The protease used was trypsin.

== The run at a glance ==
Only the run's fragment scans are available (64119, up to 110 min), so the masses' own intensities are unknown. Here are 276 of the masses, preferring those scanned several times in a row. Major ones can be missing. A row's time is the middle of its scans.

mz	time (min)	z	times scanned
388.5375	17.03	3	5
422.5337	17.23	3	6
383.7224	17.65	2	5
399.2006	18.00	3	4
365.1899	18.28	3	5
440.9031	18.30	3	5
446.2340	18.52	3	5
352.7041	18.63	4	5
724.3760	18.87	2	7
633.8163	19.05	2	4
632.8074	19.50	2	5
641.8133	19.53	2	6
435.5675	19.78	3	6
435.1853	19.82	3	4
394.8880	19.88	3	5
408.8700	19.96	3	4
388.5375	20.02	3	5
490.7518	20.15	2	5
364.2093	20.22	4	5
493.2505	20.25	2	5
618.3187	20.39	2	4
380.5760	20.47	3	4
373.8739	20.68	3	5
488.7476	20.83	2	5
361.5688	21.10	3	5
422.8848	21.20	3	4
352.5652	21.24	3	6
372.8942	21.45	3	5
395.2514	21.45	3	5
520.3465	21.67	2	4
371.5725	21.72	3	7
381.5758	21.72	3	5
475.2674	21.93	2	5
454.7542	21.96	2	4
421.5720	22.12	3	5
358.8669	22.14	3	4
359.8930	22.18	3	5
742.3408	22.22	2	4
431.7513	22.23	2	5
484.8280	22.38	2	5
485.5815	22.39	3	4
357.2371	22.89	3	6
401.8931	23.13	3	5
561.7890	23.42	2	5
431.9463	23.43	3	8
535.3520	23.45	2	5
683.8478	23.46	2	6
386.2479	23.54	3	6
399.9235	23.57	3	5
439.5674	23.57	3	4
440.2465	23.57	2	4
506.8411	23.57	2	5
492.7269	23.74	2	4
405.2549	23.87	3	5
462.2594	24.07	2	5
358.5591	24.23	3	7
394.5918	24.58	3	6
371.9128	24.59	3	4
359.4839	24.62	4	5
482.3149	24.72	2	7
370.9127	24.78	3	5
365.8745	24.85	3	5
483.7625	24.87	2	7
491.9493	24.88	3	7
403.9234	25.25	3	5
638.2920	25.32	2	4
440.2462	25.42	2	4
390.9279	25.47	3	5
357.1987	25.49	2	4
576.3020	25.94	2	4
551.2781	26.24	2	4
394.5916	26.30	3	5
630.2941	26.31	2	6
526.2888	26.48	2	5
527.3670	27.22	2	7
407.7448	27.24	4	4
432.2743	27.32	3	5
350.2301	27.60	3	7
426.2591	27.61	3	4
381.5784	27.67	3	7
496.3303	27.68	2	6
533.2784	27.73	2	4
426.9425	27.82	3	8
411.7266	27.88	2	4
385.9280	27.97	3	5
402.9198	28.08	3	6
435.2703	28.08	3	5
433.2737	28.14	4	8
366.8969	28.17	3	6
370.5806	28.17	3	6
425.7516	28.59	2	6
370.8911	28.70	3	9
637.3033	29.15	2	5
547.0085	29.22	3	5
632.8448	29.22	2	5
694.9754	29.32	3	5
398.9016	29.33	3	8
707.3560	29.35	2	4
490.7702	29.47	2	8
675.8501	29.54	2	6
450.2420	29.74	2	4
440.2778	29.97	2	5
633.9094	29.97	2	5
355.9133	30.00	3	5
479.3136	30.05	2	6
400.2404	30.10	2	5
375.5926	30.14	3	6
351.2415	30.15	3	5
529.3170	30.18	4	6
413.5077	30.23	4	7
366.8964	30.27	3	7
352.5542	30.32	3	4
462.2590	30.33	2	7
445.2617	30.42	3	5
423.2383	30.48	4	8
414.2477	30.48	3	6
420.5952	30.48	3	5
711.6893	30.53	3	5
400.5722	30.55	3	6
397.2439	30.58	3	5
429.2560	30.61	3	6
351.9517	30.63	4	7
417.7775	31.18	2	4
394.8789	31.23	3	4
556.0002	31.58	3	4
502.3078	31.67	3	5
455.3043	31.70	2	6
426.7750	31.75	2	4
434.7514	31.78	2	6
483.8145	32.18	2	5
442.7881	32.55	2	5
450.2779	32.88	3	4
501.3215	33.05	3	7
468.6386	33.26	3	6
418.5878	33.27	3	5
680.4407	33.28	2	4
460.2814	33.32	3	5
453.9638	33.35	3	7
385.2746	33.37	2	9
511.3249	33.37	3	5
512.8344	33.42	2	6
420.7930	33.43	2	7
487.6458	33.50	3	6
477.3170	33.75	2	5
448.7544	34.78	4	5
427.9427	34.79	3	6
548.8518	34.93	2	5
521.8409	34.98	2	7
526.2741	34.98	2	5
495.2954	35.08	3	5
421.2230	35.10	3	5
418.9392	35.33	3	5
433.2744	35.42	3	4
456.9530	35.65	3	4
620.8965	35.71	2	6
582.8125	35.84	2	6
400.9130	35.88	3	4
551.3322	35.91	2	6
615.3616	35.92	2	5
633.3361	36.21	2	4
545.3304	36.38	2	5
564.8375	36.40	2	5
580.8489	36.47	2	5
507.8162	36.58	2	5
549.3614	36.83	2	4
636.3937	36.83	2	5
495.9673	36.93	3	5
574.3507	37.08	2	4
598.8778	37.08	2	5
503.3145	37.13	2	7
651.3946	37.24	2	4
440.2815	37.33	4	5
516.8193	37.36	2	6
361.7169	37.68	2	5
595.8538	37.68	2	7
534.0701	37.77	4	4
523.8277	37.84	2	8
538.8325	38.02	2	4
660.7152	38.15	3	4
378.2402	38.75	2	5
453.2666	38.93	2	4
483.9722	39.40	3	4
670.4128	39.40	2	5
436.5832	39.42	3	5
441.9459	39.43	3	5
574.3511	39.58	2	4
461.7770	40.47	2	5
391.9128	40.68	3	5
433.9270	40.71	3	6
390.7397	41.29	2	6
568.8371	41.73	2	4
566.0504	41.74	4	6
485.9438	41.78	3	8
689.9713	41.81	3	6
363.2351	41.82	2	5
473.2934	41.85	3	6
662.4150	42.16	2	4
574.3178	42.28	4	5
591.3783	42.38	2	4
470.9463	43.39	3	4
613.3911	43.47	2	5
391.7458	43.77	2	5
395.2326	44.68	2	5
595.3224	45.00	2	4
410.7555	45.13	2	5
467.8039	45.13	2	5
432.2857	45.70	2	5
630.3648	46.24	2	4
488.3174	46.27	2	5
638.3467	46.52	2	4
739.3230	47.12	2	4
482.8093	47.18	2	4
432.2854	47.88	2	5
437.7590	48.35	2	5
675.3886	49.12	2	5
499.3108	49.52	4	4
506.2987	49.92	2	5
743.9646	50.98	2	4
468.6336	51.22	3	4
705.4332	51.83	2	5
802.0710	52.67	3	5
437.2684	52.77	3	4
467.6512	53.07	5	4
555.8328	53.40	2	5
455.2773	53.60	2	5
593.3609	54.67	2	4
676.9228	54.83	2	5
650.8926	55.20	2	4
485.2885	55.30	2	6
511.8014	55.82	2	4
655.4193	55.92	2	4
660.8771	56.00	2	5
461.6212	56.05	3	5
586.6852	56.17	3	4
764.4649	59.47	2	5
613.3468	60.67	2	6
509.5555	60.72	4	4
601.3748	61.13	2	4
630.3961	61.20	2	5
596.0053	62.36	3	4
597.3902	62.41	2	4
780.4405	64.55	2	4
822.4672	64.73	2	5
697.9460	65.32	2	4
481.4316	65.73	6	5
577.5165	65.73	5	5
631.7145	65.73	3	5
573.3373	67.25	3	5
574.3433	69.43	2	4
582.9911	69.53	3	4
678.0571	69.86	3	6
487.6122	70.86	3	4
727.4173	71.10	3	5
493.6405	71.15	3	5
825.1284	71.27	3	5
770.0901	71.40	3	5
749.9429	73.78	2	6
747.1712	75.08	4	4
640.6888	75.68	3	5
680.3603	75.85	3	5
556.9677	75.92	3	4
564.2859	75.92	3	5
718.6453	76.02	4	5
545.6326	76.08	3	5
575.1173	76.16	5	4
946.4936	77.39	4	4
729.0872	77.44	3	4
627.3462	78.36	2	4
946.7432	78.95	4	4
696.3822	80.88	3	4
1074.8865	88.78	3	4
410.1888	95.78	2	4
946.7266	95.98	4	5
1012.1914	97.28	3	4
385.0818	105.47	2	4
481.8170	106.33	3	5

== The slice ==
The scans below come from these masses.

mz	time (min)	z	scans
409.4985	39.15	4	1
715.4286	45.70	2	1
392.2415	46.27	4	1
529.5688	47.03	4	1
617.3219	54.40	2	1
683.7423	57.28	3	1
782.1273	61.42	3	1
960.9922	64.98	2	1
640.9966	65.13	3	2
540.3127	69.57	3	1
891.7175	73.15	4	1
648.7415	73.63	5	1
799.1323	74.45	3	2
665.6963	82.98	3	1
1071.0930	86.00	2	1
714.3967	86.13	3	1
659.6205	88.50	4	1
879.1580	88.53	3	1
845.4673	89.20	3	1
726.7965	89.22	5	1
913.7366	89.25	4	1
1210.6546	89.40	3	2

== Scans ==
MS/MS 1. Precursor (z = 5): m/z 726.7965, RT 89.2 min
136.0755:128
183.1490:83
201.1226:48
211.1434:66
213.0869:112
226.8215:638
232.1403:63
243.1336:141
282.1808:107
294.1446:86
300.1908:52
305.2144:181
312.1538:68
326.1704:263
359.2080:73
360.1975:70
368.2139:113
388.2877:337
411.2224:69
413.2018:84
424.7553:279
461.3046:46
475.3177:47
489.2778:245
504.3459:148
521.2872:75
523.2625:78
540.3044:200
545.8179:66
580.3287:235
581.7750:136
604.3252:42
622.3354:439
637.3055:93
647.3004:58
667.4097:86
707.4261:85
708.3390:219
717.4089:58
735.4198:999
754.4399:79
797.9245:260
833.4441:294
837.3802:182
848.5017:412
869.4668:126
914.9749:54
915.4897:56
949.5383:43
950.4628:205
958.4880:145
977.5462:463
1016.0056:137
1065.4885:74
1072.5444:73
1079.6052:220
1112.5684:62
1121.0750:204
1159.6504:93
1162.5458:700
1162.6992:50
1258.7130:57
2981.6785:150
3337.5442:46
Assignments: immonium Y 136.08 | int(LP-CO) 183.15 | int(IS) 201.12 | int(LP) 211.14 | int(PD) 213.09 | y2 232.14 | int(LE) 243.13 | int(ISV-H2O) 282.18 | int(ISV) 300.19 | whole tag 305.21 | int(PLD) 326.17 | y3 360.20 | int(PLDS) 413.20 | int(AK[TMTpro]) 504.35 | b2 521.29 | y4 523.26 | y10^2 581.78 | b3-H2O 604.33 | b3 622.34 | y5 637.31 | int(PLDSYA) 647.30 | int(YAK[TMTpro]) 667.41 | a4 707.43 | y6 708.34 | b4-H2O 717.41 | b4 735.42 | int(SYAK[TMTpro]) 754.44 | y11^2 797.92 | y12^2 833.44 | y7 837.38 | b5 848.50 | y13^2 914.97 | y8 950.46 | y14^2 958.49 | b6 977.55 | y15^2 1016.01 | y9 1065.49 | y16^2 1072.54 | y17-NH3^2 1112.57 | y17^2 1121.08 | b8-H2O 1159.65 | y10 1162.55 | b9-H2O 1258.71
Best match: [TMTpro]-TDTLLEISVLPLDSYAK[TMTpro]PDIEANYQGR
Assignment confidence: confident

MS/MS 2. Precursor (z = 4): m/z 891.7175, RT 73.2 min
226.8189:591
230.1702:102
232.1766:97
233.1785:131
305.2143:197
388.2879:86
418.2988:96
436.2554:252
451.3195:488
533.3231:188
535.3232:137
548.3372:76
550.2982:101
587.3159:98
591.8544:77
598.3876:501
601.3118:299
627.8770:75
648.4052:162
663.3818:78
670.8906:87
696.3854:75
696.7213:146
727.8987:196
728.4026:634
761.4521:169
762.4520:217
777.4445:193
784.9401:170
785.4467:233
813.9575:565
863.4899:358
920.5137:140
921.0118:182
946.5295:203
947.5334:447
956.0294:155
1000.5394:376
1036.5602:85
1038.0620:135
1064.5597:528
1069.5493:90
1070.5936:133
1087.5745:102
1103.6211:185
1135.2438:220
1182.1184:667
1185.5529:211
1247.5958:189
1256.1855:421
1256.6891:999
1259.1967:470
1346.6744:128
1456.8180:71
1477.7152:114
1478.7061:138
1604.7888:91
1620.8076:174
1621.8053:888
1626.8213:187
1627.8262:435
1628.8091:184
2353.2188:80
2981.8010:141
Assignments: whole tag 305.21 | b1 436.26 | b2 535.32 | b8^2 601.31 | b3 648.41 | b14^3 696.39 | b14^3+i 696.72 | b4 777.44 | y10 1000.54 | a7 1036.56 | b7 1064.56 | y17^2 1069.55 | y11 1087.57 | y20^2 1182.12 | y12 1247.60 | y13 1346.67 | y14 1477.72 | y14+i 1478.71
Best match: [TMTpro]-MVLETGEHPGALK[TMTpro]DMVC[Carbamidomethyl]SPGGTTIEAVR
Assignment confidence: fairly confident

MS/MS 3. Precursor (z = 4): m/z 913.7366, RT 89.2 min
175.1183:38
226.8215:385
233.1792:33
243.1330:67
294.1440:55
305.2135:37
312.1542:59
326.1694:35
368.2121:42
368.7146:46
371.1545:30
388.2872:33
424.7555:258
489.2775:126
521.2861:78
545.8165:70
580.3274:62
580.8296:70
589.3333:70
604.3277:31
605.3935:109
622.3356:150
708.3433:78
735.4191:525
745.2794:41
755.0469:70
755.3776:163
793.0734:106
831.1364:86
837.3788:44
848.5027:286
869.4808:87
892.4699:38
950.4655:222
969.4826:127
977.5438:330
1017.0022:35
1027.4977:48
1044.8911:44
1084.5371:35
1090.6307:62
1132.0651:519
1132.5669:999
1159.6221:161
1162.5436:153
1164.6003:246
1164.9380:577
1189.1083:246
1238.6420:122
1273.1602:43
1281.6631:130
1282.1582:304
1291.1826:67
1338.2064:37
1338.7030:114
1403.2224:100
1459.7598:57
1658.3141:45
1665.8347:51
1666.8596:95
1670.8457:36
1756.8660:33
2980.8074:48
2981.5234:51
Assignments: y1 175.12 | whole tag 305.21 | int(PDI) 326.17 | b2 521.29 | b3-H2O 604.33 | b3 622.34 | y6 708.34 | b4 735.42 | y17^3 755.05 | y17^3+i 755.38 | y7 837.38 | b5 848.50 | y21^3 892.47 | y8 950.47 | b6 977.54 | b7 1090.63 | y17^2 1132.07 | y17^2+i 1132.57 | y10 1162.54 | y20^2 1281.66 | y20^2+i 1282.16 | y21^2 1338.21 | y21^2+i 1338.70
Best match: [TMTpro]-TDTLLEISVLPLDSYAK[TMTpro]PDIEANYQGR with a sodium ion in place of a proton (+21.982 Da) (unlocalised)
Assignment confidence: tentative

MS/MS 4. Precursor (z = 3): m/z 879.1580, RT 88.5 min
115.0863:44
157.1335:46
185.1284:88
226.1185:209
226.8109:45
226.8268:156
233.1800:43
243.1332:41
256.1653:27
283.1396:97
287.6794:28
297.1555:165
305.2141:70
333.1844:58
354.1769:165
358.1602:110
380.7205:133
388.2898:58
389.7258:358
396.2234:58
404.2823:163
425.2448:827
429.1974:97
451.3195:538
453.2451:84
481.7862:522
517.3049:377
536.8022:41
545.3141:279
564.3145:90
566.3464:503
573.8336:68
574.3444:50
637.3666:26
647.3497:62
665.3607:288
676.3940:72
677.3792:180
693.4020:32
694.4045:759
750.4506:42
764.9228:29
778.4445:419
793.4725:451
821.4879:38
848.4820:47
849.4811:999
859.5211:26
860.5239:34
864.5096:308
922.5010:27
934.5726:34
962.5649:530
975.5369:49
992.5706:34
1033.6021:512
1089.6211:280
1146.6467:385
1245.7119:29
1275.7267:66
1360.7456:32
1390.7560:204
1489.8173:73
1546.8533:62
Assignments: int(LA-CO) 157.13 | int(LA) 185.13 | int(PQ) 226.12 | int(LE) 243.13 | int(ALA) 256.17 | int(GPQ) 283.14 | int(PQA) 297.16 | whole tag 305.21 | int(GPQA) 354.18 | int(LED) 358.16 | int(PQAV) 396.22 | b1 404.28 | int(ALED) 429.20 | y1 451.32 | y7-NH3^2 536.80 | y7^2 545.31 | b2 564.31 | y2 566.35 | a3 637.37 | b3-H2O 647.35 | b3 665.36 | y3-H2O 676.39 | y3-NH3 677.38 | y3 694.40 | a4 750.45 | b4 778.44 | y4 793.47 | a5 821.49 | b5 849.48 | y5 864.51 | a6 934.57 | b6 962.56 | y6-NH3 975.54 | y6 992.57 | b7 1033.60 | y7 1089.62 | y8 1146.65 | y9 1245.71 | b9 1275.73 | y10 1360.75 | b10 1390.76 | b11 1489.82 | b12 1546.85
Best match: [TMTpro]-VC[Carbamidomethyl]TLALALEDVGPQAVQDK[TMTpro]
Assignment confidence: confident

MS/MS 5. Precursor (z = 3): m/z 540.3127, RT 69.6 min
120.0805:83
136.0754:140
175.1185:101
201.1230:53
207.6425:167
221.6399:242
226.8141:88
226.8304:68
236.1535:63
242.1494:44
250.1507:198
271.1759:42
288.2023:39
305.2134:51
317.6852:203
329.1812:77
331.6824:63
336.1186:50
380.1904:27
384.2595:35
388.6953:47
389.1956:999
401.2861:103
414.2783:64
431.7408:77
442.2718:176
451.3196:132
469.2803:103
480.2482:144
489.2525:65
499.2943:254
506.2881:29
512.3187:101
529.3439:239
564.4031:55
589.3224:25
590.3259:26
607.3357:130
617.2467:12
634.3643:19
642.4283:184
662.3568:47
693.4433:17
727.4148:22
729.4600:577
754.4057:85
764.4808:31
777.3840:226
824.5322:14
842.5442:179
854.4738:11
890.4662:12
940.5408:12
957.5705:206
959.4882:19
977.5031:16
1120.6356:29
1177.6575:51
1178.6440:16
Assignments: immonium Y 136.08 | y1 175.12 | int(IS) 201.12 | b1^2 221.64 | int(IQ) 242.15 | b2^2 250.15 | y2-NH3 271.18 | y2 288.20 | whole tag 305.21 | int(SIQ) 329.18 | b3^2 331.68 | int(GYD) 336.12 | b4-H2O^2 380.19 | y3-NH3 384.26 | b4^2 389.20 | y3 401.29 | a1 414.28 | b1 442.27 | b6-H2O^2 480.25 | b6^2 489.25 | b2 499.29 | y4-NH3 512.32 | y4 529.34 | a3 634.36 | y5 642.43 | b3 662.36 | y6 729.46 | b4 777.38 | y7-H2O 824.53 | y7 842.54 | b5 890.47 | y8-NH3 940.54 | y8 957.57 | b6-H2O 959.49 | b6 977.50 | y9 1120.64 | y10 1177.66
Best match: [TMTpro]-HGYDISIQILR
Assignment confidence: confident
Apparently also in the isolation window: [TMTpro]-SNTFVAELK[TMTpro]/3 at m/z 539.65, with y1 451.32 | b2 506.29 | y2 564.40 | b3 607.34 | y3 693.44 | b4 754.41 | y4 764.48

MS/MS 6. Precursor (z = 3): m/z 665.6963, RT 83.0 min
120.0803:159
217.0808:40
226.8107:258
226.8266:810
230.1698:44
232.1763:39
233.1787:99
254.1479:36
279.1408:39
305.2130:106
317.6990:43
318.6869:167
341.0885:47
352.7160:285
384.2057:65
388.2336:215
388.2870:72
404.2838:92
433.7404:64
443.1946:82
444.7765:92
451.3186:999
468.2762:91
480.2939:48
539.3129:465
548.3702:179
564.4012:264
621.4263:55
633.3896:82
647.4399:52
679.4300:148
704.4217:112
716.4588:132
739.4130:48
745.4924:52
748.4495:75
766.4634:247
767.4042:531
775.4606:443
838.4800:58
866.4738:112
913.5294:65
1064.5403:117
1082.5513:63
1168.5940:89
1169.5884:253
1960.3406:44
Assignments: immonium F 120.08 | int(DT) 217.08 | whole tag 305.21 | int(PMVD) 443.19 | y1 451.32 | b1 468.28 | b2 539.31 | y2 564.40 | y3 679.43 | a4 739.41 | y4-H2O 748.45 | y4 766.46 | b4 767.40 | a5 838.48 | b5 866.47 | y5 913.53 | b7-H2O 1064.54 | b7 1082.55
Best match: [TMTpro]-YAPMVDTFSDLK[TMTpro]
Assignment confidence: confident

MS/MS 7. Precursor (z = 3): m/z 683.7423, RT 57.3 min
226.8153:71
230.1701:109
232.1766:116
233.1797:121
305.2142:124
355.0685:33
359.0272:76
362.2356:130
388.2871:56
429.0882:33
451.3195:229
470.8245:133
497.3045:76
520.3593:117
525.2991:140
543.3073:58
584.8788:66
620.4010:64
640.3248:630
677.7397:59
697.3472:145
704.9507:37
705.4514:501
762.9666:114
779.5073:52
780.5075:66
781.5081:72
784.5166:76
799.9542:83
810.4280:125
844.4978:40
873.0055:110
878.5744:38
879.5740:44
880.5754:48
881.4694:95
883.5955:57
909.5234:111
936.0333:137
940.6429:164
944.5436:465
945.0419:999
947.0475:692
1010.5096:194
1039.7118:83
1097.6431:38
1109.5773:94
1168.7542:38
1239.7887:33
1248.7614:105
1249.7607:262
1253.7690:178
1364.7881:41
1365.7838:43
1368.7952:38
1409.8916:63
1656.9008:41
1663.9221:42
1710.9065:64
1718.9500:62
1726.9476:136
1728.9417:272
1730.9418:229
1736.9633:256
Assignments: whole tag 305.21 | b1 362.24 | y1 451.32 | a2 497.30 | b2 525.30 | b3 640.32 | precursor-H2O^3 677.74 | y7^2 705.45 | y8^2 762.97 | b9^2 799.95 | y9^2 844.50 | y7 1409.89
Best match: [TMTpro]-GYDDLVQK[TMTpro]AK[TMTpro]
Assignment confidence: fairly confident

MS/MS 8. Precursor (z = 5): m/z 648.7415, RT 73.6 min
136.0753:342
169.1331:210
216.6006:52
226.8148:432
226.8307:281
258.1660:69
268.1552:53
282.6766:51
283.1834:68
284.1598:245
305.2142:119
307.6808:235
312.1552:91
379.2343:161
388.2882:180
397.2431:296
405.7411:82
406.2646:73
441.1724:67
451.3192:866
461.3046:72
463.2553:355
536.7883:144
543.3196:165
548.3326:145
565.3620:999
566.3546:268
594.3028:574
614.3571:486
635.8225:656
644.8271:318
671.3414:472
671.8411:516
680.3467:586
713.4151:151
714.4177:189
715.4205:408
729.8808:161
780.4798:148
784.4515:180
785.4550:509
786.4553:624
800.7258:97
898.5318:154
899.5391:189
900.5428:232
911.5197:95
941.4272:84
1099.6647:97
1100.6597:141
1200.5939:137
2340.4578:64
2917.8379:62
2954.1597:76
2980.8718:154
Assignments: immonium Y 136.08 | y2^2 283.18 | whole tag 305.21 | b3^2 307.68 | int(PVD) 312.16 | b5^2 405.74 | b1 406.26 | int(TSHD) 441.17 | y1 451.32 | b6^2 463.26 | b7^2 536.79 | b2 543.32 | y2-NH3 548.33 | y2 565.36 | b8^2 594.30 | b3 614.36 | b9-H2O^2 635.82 | b9^2 644.83 | b10-H2O^2 671.34 | b10-H2O^2+i 671.84 | b10^2 680.35 | b11^2 729.88 | y5 898.53
Best match: [TMTpro]-THAPVDFDTAVASTITSHDAGYINK[TMTpro]
Assignment confidence: confident

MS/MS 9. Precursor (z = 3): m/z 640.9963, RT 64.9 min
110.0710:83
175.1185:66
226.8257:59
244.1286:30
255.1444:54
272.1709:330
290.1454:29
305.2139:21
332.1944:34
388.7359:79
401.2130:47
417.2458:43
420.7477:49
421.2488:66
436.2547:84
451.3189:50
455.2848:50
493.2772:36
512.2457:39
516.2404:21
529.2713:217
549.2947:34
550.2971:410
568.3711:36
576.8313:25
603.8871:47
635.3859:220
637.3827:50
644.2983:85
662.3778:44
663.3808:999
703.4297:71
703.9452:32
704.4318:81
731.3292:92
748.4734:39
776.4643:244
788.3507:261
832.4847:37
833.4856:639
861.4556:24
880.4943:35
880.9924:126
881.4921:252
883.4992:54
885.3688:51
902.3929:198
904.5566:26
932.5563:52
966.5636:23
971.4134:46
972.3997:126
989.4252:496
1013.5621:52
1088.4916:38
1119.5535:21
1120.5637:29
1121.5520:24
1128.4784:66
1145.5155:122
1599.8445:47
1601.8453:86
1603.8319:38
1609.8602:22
Assignments: y1 175.12 | int(GVS) 244.13 | y2-NH3 255.14 | y2 272.17 | whole tag 305.21 | y3 401.21 | b1 436.25 | b2 493.28 | y4-NH3 512.25 | y4 529.27 | b3 550.30 | a4 635.39 | y5 644.30 | b4 663.38 | y6 731.33 | a5 748.47 | b5 776.46 | y7 788.35 | b6 833.49 | y8-NH3 885.37 | y8 902.39 | a7 904.56 | b7 932.56 | y9-H2O 971.41 | y9-NH3 972.40 | y9 989.43 | y10 1088.49 | y11 1145.52
Best match: [TMTpro]-MGGLLGVSNGSDQEPR
Assignment confidence: confident

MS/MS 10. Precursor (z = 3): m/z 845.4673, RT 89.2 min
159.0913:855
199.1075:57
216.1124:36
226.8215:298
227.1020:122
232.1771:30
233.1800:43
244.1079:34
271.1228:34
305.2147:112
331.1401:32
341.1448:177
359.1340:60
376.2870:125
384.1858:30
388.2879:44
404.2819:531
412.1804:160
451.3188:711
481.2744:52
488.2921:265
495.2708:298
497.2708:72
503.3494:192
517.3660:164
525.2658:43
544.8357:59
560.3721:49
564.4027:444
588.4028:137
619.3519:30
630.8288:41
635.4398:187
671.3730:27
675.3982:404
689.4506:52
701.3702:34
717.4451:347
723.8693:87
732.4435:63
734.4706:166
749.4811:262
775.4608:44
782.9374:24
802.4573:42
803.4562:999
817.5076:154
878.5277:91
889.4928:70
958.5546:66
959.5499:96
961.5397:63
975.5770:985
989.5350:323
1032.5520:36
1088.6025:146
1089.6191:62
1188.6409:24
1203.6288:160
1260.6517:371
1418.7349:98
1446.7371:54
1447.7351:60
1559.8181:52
Assignments: immonium W 159.09 | int(PE-CO) 199.11 | int(GW-CO) 216.11 | int(PE) 227.10 | int(GW) 244.11 | whole tag 305.21 | int(PEN) 341.14 | int(DGW) 359.13 | a1 376.29 | b1 404.28 | int(PENA) 412.18 | y1 451.32 | y6^2 488.29 | b2 503.35 | int(PENAL) 525.27 | y7^2 544.84 | b3 560.37 | y2 564.40 | y3 635.44 | b4 675.40 | y4 749.48 | a5 775.46 | b5 803.46 | y5 878.53 | y6-NH3 958.55 | a6 961.54 | y6 975.58 | b6 989.54 | b7 1088.60 | b8 1203.63 | b9 1260.65 | a10 1418.73 | b10 1446.74 | b10+i 1447.74 | b11 1559.82
Best match: [TMTpro]-VVGDQWVDGWLPENALK[TMTpro]
Assignment confidence: confident

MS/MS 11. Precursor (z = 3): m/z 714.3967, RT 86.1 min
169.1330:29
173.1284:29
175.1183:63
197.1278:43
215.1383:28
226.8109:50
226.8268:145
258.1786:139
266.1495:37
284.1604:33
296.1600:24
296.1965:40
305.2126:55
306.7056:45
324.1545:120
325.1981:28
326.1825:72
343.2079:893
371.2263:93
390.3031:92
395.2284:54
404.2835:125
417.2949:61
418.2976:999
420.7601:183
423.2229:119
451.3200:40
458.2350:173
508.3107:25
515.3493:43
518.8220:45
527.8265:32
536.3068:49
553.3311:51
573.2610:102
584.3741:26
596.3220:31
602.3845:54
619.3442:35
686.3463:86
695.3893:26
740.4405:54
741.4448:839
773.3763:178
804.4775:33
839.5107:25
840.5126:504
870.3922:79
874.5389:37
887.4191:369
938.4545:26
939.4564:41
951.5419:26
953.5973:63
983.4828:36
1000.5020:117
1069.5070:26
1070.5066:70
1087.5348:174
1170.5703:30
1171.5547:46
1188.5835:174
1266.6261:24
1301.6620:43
Assignments: y1 175.12 | int(LT-H2O) 197.13 | int(LT) 215.14 | whole tag 305.21 | int(PPE) 324.15 | y3-H2O 325.20 | y3-NH3 326.18 | y3 343.21 | a1 390.30 | b1 418.30 | int(PPEV) 423.22 | y4 458.24 | b2 515.35 | int(PPEVL) 536.31 | y5 573.26 | y6 686.35 | b4 741.44 | y7 773.38 | b5 840.51 | y8-NH3 870.39 | y8 887.42 | b6 953.60 | y9-NH3 983.48 | y9 1000.50 | y10-NH3 1070.51 | y10 1087.53 | y11-H2O 1170.57 | y11-NH3 1171.55 | y11 1188.58 | y12 1301.66
Best match: [TMTpro]-IPPEVLTSLNSIDDPAR
Assignment confidence: confident

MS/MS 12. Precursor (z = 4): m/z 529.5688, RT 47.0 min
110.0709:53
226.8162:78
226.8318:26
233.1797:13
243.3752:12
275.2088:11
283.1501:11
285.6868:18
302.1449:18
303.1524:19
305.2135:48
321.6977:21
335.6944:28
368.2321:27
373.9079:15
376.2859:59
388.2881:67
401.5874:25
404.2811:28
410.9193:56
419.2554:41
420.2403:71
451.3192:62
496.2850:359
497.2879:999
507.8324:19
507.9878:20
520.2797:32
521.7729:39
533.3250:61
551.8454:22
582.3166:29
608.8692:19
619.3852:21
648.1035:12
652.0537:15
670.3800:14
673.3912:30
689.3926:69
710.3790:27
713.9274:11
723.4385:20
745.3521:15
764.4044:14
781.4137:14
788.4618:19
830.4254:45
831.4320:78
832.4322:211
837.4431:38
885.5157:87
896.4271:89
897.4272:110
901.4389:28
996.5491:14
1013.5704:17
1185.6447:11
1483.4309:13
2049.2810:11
Assignments: immonium H 110.07 | whole tag 305.21 | b3^2 335.69 | b4^3 368.23 | b5^3 410.92 | b1 420.24 | b2 533.33 | b4^2 551.85 | b3 670.38 | y6 689.39 | b7^2 713.93 | y10^2 723.44 | y7 788.46 | y8 885.52 | y9-NH3 996.55 | y9 1013.57
Best match: [TMTpro]-DIHK[TMTpro]QPVSQSLVR
Assignment confidence: confident

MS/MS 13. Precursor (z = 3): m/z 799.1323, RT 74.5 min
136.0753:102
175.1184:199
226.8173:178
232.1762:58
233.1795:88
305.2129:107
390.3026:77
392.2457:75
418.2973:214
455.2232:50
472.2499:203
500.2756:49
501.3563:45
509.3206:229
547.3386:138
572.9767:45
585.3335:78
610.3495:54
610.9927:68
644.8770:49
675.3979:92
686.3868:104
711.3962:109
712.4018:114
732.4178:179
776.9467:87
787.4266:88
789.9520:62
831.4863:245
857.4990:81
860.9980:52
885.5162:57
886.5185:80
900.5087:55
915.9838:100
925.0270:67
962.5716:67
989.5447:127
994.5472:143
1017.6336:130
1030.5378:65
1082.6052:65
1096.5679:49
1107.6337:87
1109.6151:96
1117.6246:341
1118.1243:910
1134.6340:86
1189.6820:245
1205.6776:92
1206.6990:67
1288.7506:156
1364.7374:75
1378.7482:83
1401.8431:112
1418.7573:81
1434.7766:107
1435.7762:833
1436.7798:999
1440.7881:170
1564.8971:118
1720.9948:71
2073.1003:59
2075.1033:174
Assignments: immonium Y 136.08 | y1 175.12 | whole tag 305.21 | a1 390.30 | b1 418.30 | y4-NH3 455.22 | y4 472.25 | y6^2 509.32 | b2 547.34 | y5 585.33 | y9^2 644.88 | b3 675.40 | b4 732.42 | b5 831.49 | y13^2 861.00 | y14^2 925.03 | b12^2 962.57 | y15^2 989.54 | b6 994.55 | y6 1017.63 | b7 1107.63 | y8 1189.68 | b8 1206.70 | y9 1288.75 | b10 1378.75 | y10 1401.84 | y11 1564.90 | y13 1720.99
Best match: [TMTpro]-IEQGVYLVGDK[TMTpro]LPAER
Assignment confidence: confident

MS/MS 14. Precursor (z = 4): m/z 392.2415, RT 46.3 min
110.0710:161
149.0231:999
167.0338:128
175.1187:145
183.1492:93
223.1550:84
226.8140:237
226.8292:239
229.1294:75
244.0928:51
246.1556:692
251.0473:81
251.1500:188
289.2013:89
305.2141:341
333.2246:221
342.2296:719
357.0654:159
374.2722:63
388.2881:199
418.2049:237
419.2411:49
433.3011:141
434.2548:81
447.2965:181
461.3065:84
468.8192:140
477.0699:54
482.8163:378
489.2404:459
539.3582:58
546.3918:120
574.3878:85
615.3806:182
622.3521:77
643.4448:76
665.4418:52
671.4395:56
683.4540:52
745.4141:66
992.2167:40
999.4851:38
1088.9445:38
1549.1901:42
Assignments: immonium H 110.07 | y1 175.12 | a2 223.16 | y2-NH3 229.13 | int(AGD) 244.09 | y2 246.16 | b2 251.15 | whole tag 305.21 | b3-H2O^2 333.22 | b3^2 342.23 | y4 418.20 | b5^2 447.30 | b6^2 482.82 | y5 489.24 | b7^2 539.36 | int(LK[TMTpro]) 546.39 | int(LK[TMTpro]P) 643.44 | b3-H2O 665.44 | b3 683.45
Best match: HLK[TMTpro]PIALAGDAR
Assignment confidence: confident

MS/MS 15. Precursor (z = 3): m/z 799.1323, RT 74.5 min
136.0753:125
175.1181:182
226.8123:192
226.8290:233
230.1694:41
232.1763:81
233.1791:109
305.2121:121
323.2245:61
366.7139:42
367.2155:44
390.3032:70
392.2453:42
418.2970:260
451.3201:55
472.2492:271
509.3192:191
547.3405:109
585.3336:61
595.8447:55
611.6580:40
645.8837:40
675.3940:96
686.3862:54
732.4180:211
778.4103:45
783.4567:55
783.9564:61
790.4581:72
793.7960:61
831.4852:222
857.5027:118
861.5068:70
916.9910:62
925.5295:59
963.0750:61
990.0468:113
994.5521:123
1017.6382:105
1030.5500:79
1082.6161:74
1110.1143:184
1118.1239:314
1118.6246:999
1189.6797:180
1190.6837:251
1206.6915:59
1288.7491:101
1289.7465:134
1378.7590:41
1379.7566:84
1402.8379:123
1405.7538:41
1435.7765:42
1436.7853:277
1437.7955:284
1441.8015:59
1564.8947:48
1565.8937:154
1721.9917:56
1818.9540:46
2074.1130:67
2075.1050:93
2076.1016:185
Same precursor as scan 13 and at about the same time. Shared peaks include scan 13's y1, y4, y5, y6, y6^2, y8, y9 and y11.
Assignments: immonium Y 136.08 | y1 175.12 | whole tag 305.21 | a1 390.30 | b1 418.30 | y4 472.25 | y6^2 509.32 | b2 547.34 | y5 585.33 | b3 675.39 | b4 732.42 | b5 831.49 | b6 994.55 | y6 1017.64 | y8 1189.68 | y8+i 1190.68 | b8 1206.69 | y9 1288.75 | y9+i 1289.75 | b10 1378.76 | y11 1564.89
Best match: [TMTpro]-IEQGVYLVGDK[TMTpro]LPAER
Assignment confidence: confident

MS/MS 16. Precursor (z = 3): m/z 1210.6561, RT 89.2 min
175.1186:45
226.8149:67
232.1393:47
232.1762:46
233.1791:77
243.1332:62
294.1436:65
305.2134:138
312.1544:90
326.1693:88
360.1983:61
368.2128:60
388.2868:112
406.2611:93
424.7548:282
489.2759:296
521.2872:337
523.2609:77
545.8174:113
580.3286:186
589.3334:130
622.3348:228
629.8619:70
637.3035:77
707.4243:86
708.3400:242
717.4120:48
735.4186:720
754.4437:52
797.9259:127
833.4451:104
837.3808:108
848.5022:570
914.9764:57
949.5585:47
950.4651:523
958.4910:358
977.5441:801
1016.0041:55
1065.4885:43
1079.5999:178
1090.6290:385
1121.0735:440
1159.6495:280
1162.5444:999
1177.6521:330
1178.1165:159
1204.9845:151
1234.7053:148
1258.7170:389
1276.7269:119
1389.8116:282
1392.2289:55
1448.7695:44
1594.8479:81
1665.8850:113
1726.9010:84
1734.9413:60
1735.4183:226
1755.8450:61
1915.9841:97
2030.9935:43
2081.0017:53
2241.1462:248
The same neutral mass as scan 1, in a different charge state and at about the same time. Shared peaks include that scan's y9, y10, y11^2, y12^2, y13^2, y14^2, y15^2 and y17^2.
Assignments: y1 175.12 | y2 232.14 | int(LE) 243.13 | whole tag 305.21 | int(PLD) 326.17 | y3 360.20 | b1 406.26 | b2 521.29 | y4 523.26 | b3 622.33 | y5 637.30 | a4 707.42 | y6 708.34 | b4-H2O 717.41 | b4 735.42 | int(SYAK[TMTpro]) 754.44 | y11^2 797.93 | y12^2 833.45 | y7 837.38 | b5 848.50 | y13^2 914.98 | y8 950.47 | y14^2 958.49 | b6 977.54 | y15^2 1016.00 | y9 1065.49 | b7 1090.63 | y17^2 1121.07 | b8-H2O 1159.65 | y10 1162.54 | b8 1177.65 | precursor-NH3^3 1204.98 | b17^2 1234.71 | b9-H2O 1258.72 | b9 1276.73 | b10 1389.81 | y11 1594.85 | y12 1665.89 | y14 1915.98 | y15 2030.99 | y17 2241.15
Best match: [TMTpro]-TDTLLEISVLPLDSYAK[TMTpro]PDIEANYQGR
Assignment confidence: confident

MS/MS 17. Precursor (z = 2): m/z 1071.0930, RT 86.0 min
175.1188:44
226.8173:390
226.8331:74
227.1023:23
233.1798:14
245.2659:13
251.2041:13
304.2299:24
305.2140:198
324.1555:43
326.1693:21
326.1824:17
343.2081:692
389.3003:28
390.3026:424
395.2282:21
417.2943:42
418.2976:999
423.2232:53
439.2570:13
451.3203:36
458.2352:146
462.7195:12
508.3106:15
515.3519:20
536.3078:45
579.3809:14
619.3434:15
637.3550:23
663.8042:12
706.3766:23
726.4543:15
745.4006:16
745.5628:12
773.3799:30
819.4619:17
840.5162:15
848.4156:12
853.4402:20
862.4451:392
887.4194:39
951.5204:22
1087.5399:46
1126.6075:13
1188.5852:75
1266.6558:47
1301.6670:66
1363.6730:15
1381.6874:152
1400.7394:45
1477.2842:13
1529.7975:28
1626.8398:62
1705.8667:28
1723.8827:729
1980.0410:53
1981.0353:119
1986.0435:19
Same neutral mass as scan 11, in a different charge state and at about the same time. Recurring here: that scan's y1, y3, y4, y7, y8, y10, y11 and y12.
Assignments: y1 175.12 | int(PE) 227.10 | whole tag 305.21 | int(PPE) 324.16 | int(PEV) 326.17 | y3-NH3 326.18 | y3 343.21 | a1 390.30 | b1 418.30 | int(PPEV) 423.22 | int(PEVL) 439.26 | y4 458.24 | b2 515.35 | int(PPEVL) 536.31 | int(PPEVLT) 637.36 | y7 773.38 | b5 840.52 | y16-H2O^2 853.44 | y16^2 862.45 | y8 887.42 | y10 1087.54 | y11 1188.59 | y12 1301.67 | y13 1400.74 | y15 1626.84 | y16-H2O 1705.87 | y16 1723.88
Best match: [TMTpro]-IPPEVLTSLNSIDDPAR
Assignment confidence: confident

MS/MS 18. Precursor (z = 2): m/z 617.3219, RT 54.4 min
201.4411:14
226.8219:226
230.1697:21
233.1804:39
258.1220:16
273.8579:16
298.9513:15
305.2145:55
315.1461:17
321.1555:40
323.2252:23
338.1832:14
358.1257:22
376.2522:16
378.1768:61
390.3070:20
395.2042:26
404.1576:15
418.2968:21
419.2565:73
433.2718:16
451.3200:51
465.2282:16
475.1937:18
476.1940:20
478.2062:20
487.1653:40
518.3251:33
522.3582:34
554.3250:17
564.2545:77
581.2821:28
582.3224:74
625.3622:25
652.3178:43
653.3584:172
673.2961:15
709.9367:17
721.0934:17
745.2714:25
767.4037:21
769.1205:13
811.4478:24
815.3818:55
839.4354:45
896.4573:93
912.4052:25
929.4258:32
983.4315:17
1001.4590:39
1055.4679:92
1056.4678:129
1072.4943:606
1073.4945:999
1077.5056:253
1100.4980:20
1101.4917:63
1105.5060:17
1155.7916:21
Assignments: whole tag 305.21 | int(AWG) 315.15 | y2-NH3 321.16 | y2 338.18 | y3-NH3 378.18 | y3 395.20 | b1 419.26 | int(YAWG) 478.21 | a2 554.33 | y4-NH3 564.25 | y4 581.28 | b2 582.32 | a3 625.36 | y5 652.32 | b3 653.36 | y6 815.38 | b4 839.44 | b5 896.46
Best match: [TMTpro]-NYAWGYR
Assignment confidence: confident

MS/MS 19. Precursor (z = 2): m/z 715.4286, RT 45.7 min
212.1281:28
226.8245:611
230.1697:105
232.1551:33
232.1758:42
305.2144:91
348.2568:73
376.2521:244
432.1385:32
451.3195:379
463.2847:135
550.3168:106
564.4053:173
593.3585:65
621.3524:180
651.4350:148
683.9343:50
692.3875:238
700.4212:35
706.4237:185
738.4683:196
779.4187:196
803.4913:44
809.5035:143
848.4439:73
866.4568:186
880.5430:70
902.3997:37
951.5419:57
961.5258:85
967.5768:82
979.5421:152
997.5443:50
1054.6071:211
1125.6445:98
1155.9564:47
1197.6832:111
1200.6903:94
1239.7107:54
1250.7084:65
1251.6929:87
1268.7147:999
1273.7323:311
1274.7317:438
Assignments: whole tag 305.21 | a1 348.26 | b1 376.25 | y1 451.32 | b2 463.28 | b3 550.32 | y2 564.41 | a4 593.36 | b4 621.35 | y3 651.44 | b5 692.39 | precursor-H2O^2 706.42 | y4 738.47 | b6 779.42 | y5 809.50 | b7-H2O 848.44 | b7 866.46 | y6 880.54 | a8 951.54 | b8-H2O 961.53 | y7 967.58 | b8 979.54 | y8 1054.61
Best match: [TMTpro]-ASSAASSLK[TMTpro]
Assignment confidence: confident

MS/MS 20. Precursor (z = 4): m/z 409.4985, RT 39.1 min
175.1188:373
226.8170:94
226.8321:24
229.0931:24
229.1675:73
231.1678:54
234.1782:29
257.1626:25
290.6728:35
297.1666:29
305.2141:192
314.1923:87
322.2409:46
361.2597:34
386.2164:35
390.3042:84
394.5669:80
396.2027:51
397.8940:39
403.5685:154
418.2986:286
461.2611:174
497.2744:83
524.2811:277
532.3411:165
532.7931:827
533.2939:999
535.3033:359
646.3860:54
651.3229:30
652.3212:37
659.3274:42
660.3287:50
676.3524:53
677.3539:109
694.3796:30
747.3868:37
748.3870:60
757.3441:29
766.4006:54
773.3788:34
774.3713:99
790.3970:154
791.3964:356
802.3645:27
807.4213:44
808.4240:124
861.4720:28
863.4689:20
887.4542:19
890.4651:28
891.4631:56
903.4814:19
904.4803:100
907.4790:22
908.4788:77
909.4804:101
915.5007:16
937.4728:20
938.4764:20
Assignments: none made
Best match: unidentified

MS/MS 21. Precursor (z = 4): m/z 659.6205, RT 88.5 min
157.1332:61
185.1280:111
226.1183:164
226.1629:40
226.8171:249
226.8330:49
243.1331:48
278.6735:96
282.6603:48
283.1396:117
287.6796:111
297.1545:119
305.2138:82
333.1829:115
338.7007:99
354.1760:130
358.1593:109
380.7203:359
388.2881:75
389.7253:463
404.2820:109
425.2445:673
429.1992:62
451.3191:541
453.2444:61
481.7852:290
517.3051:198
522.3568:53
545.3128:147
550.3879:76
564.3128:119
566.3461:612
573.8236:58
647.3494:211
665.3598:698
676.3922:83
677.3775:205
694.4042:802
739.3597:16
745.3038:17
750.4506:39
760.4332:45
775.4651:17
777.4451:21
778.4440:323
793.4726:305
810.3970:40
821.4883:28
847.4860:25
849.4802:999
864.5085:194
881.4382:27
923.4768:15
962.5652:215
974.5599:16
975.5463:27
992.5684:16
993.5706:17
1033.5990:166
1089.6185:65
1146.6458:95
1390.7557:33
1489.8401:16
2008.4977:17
Same neutral mass as scan 4, at another charge and at about the same time. Recurring here: scan 4's y2, y3, y4, y5, y6, y7, y7^2 and y8.
Assignments: int(LA-CO) 157.13 | int(LA) 185.13 | int(PQ) 226.12 | y1^2 226.16 | int(LE) 243.13 | int(GPQ) 283.14 | int(PQA) 297.15 | whole tag 305.21 | y3-H2O^2 338.70 | int(GPQA) 354.18 | int(LED) 358.16 | b1 404.28 | int(ALED) 429.20 | y1 451.32 | y7^2 545.31 | b2 564.31 | y2 566.35 | y8^2 573.82 | b3-H2O 647.35 | b3 665.36 | y3-H2O 676.39 | y3-NH3 677.38 | y3 694.40 | a4 750.45 | b4-H2O 760.43 | y4-H2O 775.47 | b4 778.44 | y4 793.47 | a5 821.49 | y5-NH3 847.49 | b5 849.48 | y5 864.51 | b6 962.57 | y6-H2O 974.56 | y6-NH3 975.55 | y6 992.57 | y6+i 993.57 | b7 1033.60 | y7 1089.62 | y8 1146.65 | b10 1390.76
Best match: [TMTpro]-VC[Carbamidomethyl]TLALALEDVGPQAVQDK[TMTpro]
Assignment confidence: confident

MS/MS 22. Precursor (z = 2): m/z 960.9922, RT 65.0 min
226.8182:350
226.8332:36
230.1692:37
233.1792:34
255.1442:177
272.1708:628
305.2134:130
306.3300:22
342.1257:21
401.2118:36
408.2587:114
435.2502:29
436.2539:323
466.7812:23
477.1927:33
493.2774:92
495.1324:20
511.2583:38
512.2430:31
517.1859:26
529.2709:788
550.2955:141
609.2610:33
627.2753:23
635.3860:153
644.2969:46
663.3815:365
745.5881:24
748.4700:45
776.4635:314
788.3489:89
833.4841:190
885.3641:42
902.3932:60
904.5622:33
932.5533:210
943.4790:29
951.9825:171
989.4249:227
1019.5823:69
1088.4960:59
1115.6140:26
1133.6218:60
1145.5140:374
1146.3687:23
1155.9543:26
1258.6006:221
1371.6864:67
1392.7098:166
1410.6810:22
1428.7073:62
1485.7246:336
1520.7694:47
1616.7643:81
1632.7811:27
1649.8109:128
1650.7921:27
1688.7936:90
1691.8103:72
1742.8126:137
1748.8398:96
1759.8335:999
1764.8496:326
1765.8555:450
The same neutral mass as scan 9, in a different charge state and at about the same time. The peaks in common include scan 9's y3, y4, y5, y7, y8, y9, y10 and y11.
Assignments: y2-NH3 255.14 | y2 272.17 | whole tag 305.21 | y3 401.21 | a1 408.26 | b1 436.25 | b2 493.28 | y4-H2O 511.26 | y4-NH3 512.24 | y4 529.27 | b3 550.30 | y5-NH3 627.28 | a4 635.39 | y5 644.30 | b4 663.38 | a5 748.47 | b5 776.46 | y7 788.35 | b6 833.48 | y8-NH3 885.36 | y8 902.39 | a7 904.56 | b7 932.55 | precursor-H2O^2 951.98 | y9 989.42 | b8 1019.58 | y10 1088.50 | b9-H2O 1115.61 | b9 1133.62 | y11 1145.51 | y12 1258.60 | y13 1371.69 | b12 1392.71 | y14-H2O 1410.68 | y14 1428.71 | y15 1485.72 | b13 1520.77 | b14-NH3 1632.78 | b14 1649.81
Best match: [TMTpro]-MGGLLGVSNGSDQEPR
Assignment confidence: confident

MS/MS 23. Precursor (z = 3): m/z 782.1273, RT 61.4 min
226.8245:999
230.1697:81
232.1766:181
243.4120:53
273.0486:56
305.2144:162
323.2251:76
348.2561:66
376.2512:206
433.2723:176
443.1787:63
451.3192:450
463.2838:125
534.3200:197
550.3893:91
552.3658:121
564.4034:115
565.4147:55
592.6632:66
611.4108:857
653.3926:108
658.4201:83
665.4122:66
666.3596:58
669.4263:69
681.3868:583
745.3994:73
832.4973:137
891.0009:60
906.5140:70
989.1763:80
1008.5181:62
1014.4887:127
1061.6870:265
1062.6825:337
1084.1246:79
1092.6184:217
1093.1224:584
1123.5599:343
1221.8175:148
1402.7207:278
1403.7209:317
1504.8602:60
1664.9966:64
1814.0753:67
Assignments: whole tag 305.21 | a1 348.26 | b1 376.25 | int(PTED) 443.18 | y1 451.32 | b2 463.28 | b3 534.32 | y2 564.40 | y5^2 611.41 | a4 653.39 | int(PQK[TMTpro]) 658.42 | b4 681.39 | y9^2 832.50 | b8 1123.56 | y5 1221.82
Best match: [TMTpro]-ASAFPTEDPQK[TMTpro]LK[TMTpro]
Assignment confidence: confident

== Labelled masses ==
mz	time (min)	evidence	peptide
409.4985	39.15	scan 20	unassigned
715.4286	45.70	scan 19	[TMTpro]-ASSAASSLK[TMTpro]
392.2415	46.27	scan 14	HLK[TMTpro]PIALAGDAR
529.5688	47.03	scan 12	[TMTpro]-DIHK[TMTpro]QPVSQSLVR
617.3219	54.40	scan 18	[TMTpro]-NYAWGYR
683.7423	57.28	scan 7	[TMTpro]-GYDDLVQK[TMTpro]AK[TMTpro]
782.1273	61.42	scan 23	[TMTpro]-ASAFPTEDPQK[TMTpro]LK[TMTpro]
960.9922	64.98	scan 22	[TMTpro]-MGGLLGVSNGSDQEPR
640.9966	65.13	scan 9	[TMTpro]-MGGLLGVSNGSDQEPR
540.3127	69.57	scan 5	[TMTpro]-HGYDISIQILR
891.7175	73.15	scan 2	[TMTpro]-MVLETGEHPGALK[TMTpro]DMVC[Carbamidomethyl]SPGGTTIEAVR
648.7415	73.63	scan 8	[TMTpro]-THAPVDFDTAVASTITSHDAGYINK[TMTpro]
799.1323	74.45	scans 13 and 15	[TMTpro]-IEQGVYLVGDK[TMTpro]LPAER
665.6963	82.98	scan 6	[TMTpro]-YAPMVDTFSDLK[TMTpro]
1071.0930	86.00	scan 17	[TMTpro]-IPPEVLTSLNSIDDPAR
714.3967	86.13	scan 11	[TMTpro]-IPPEVLTSLNSIDDPAR
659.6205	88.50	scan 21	[TMTpro]-VC[Carbamidomethyl]TLALALEDVGPQAVQDK[TMTpro]
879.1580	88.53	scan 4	[TMTpro]-VC[Carbamidomethyl]TLALALEDVGPQAVQDK[TMTpro]
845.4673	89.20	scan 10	[TMTpro]-VVGDQWVDGWLPENALK[TMTpro]
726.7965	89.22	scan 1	[TMTpro]-TDTLLEISVLPLDSYAK[TMTpro]PDIEANYQGR
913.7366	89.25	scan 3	[TMTpro]-TDTLLEISVLPLDSYAK[TMTpro]PDIEANYQGR plus a sodium ion in place of a proton (+21.982 Da), site not determined (only a guess)
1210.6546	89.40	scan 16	[TMTpro]-TDTLLEISVLPLDSYAK[TMTpro]PDIEANYQGR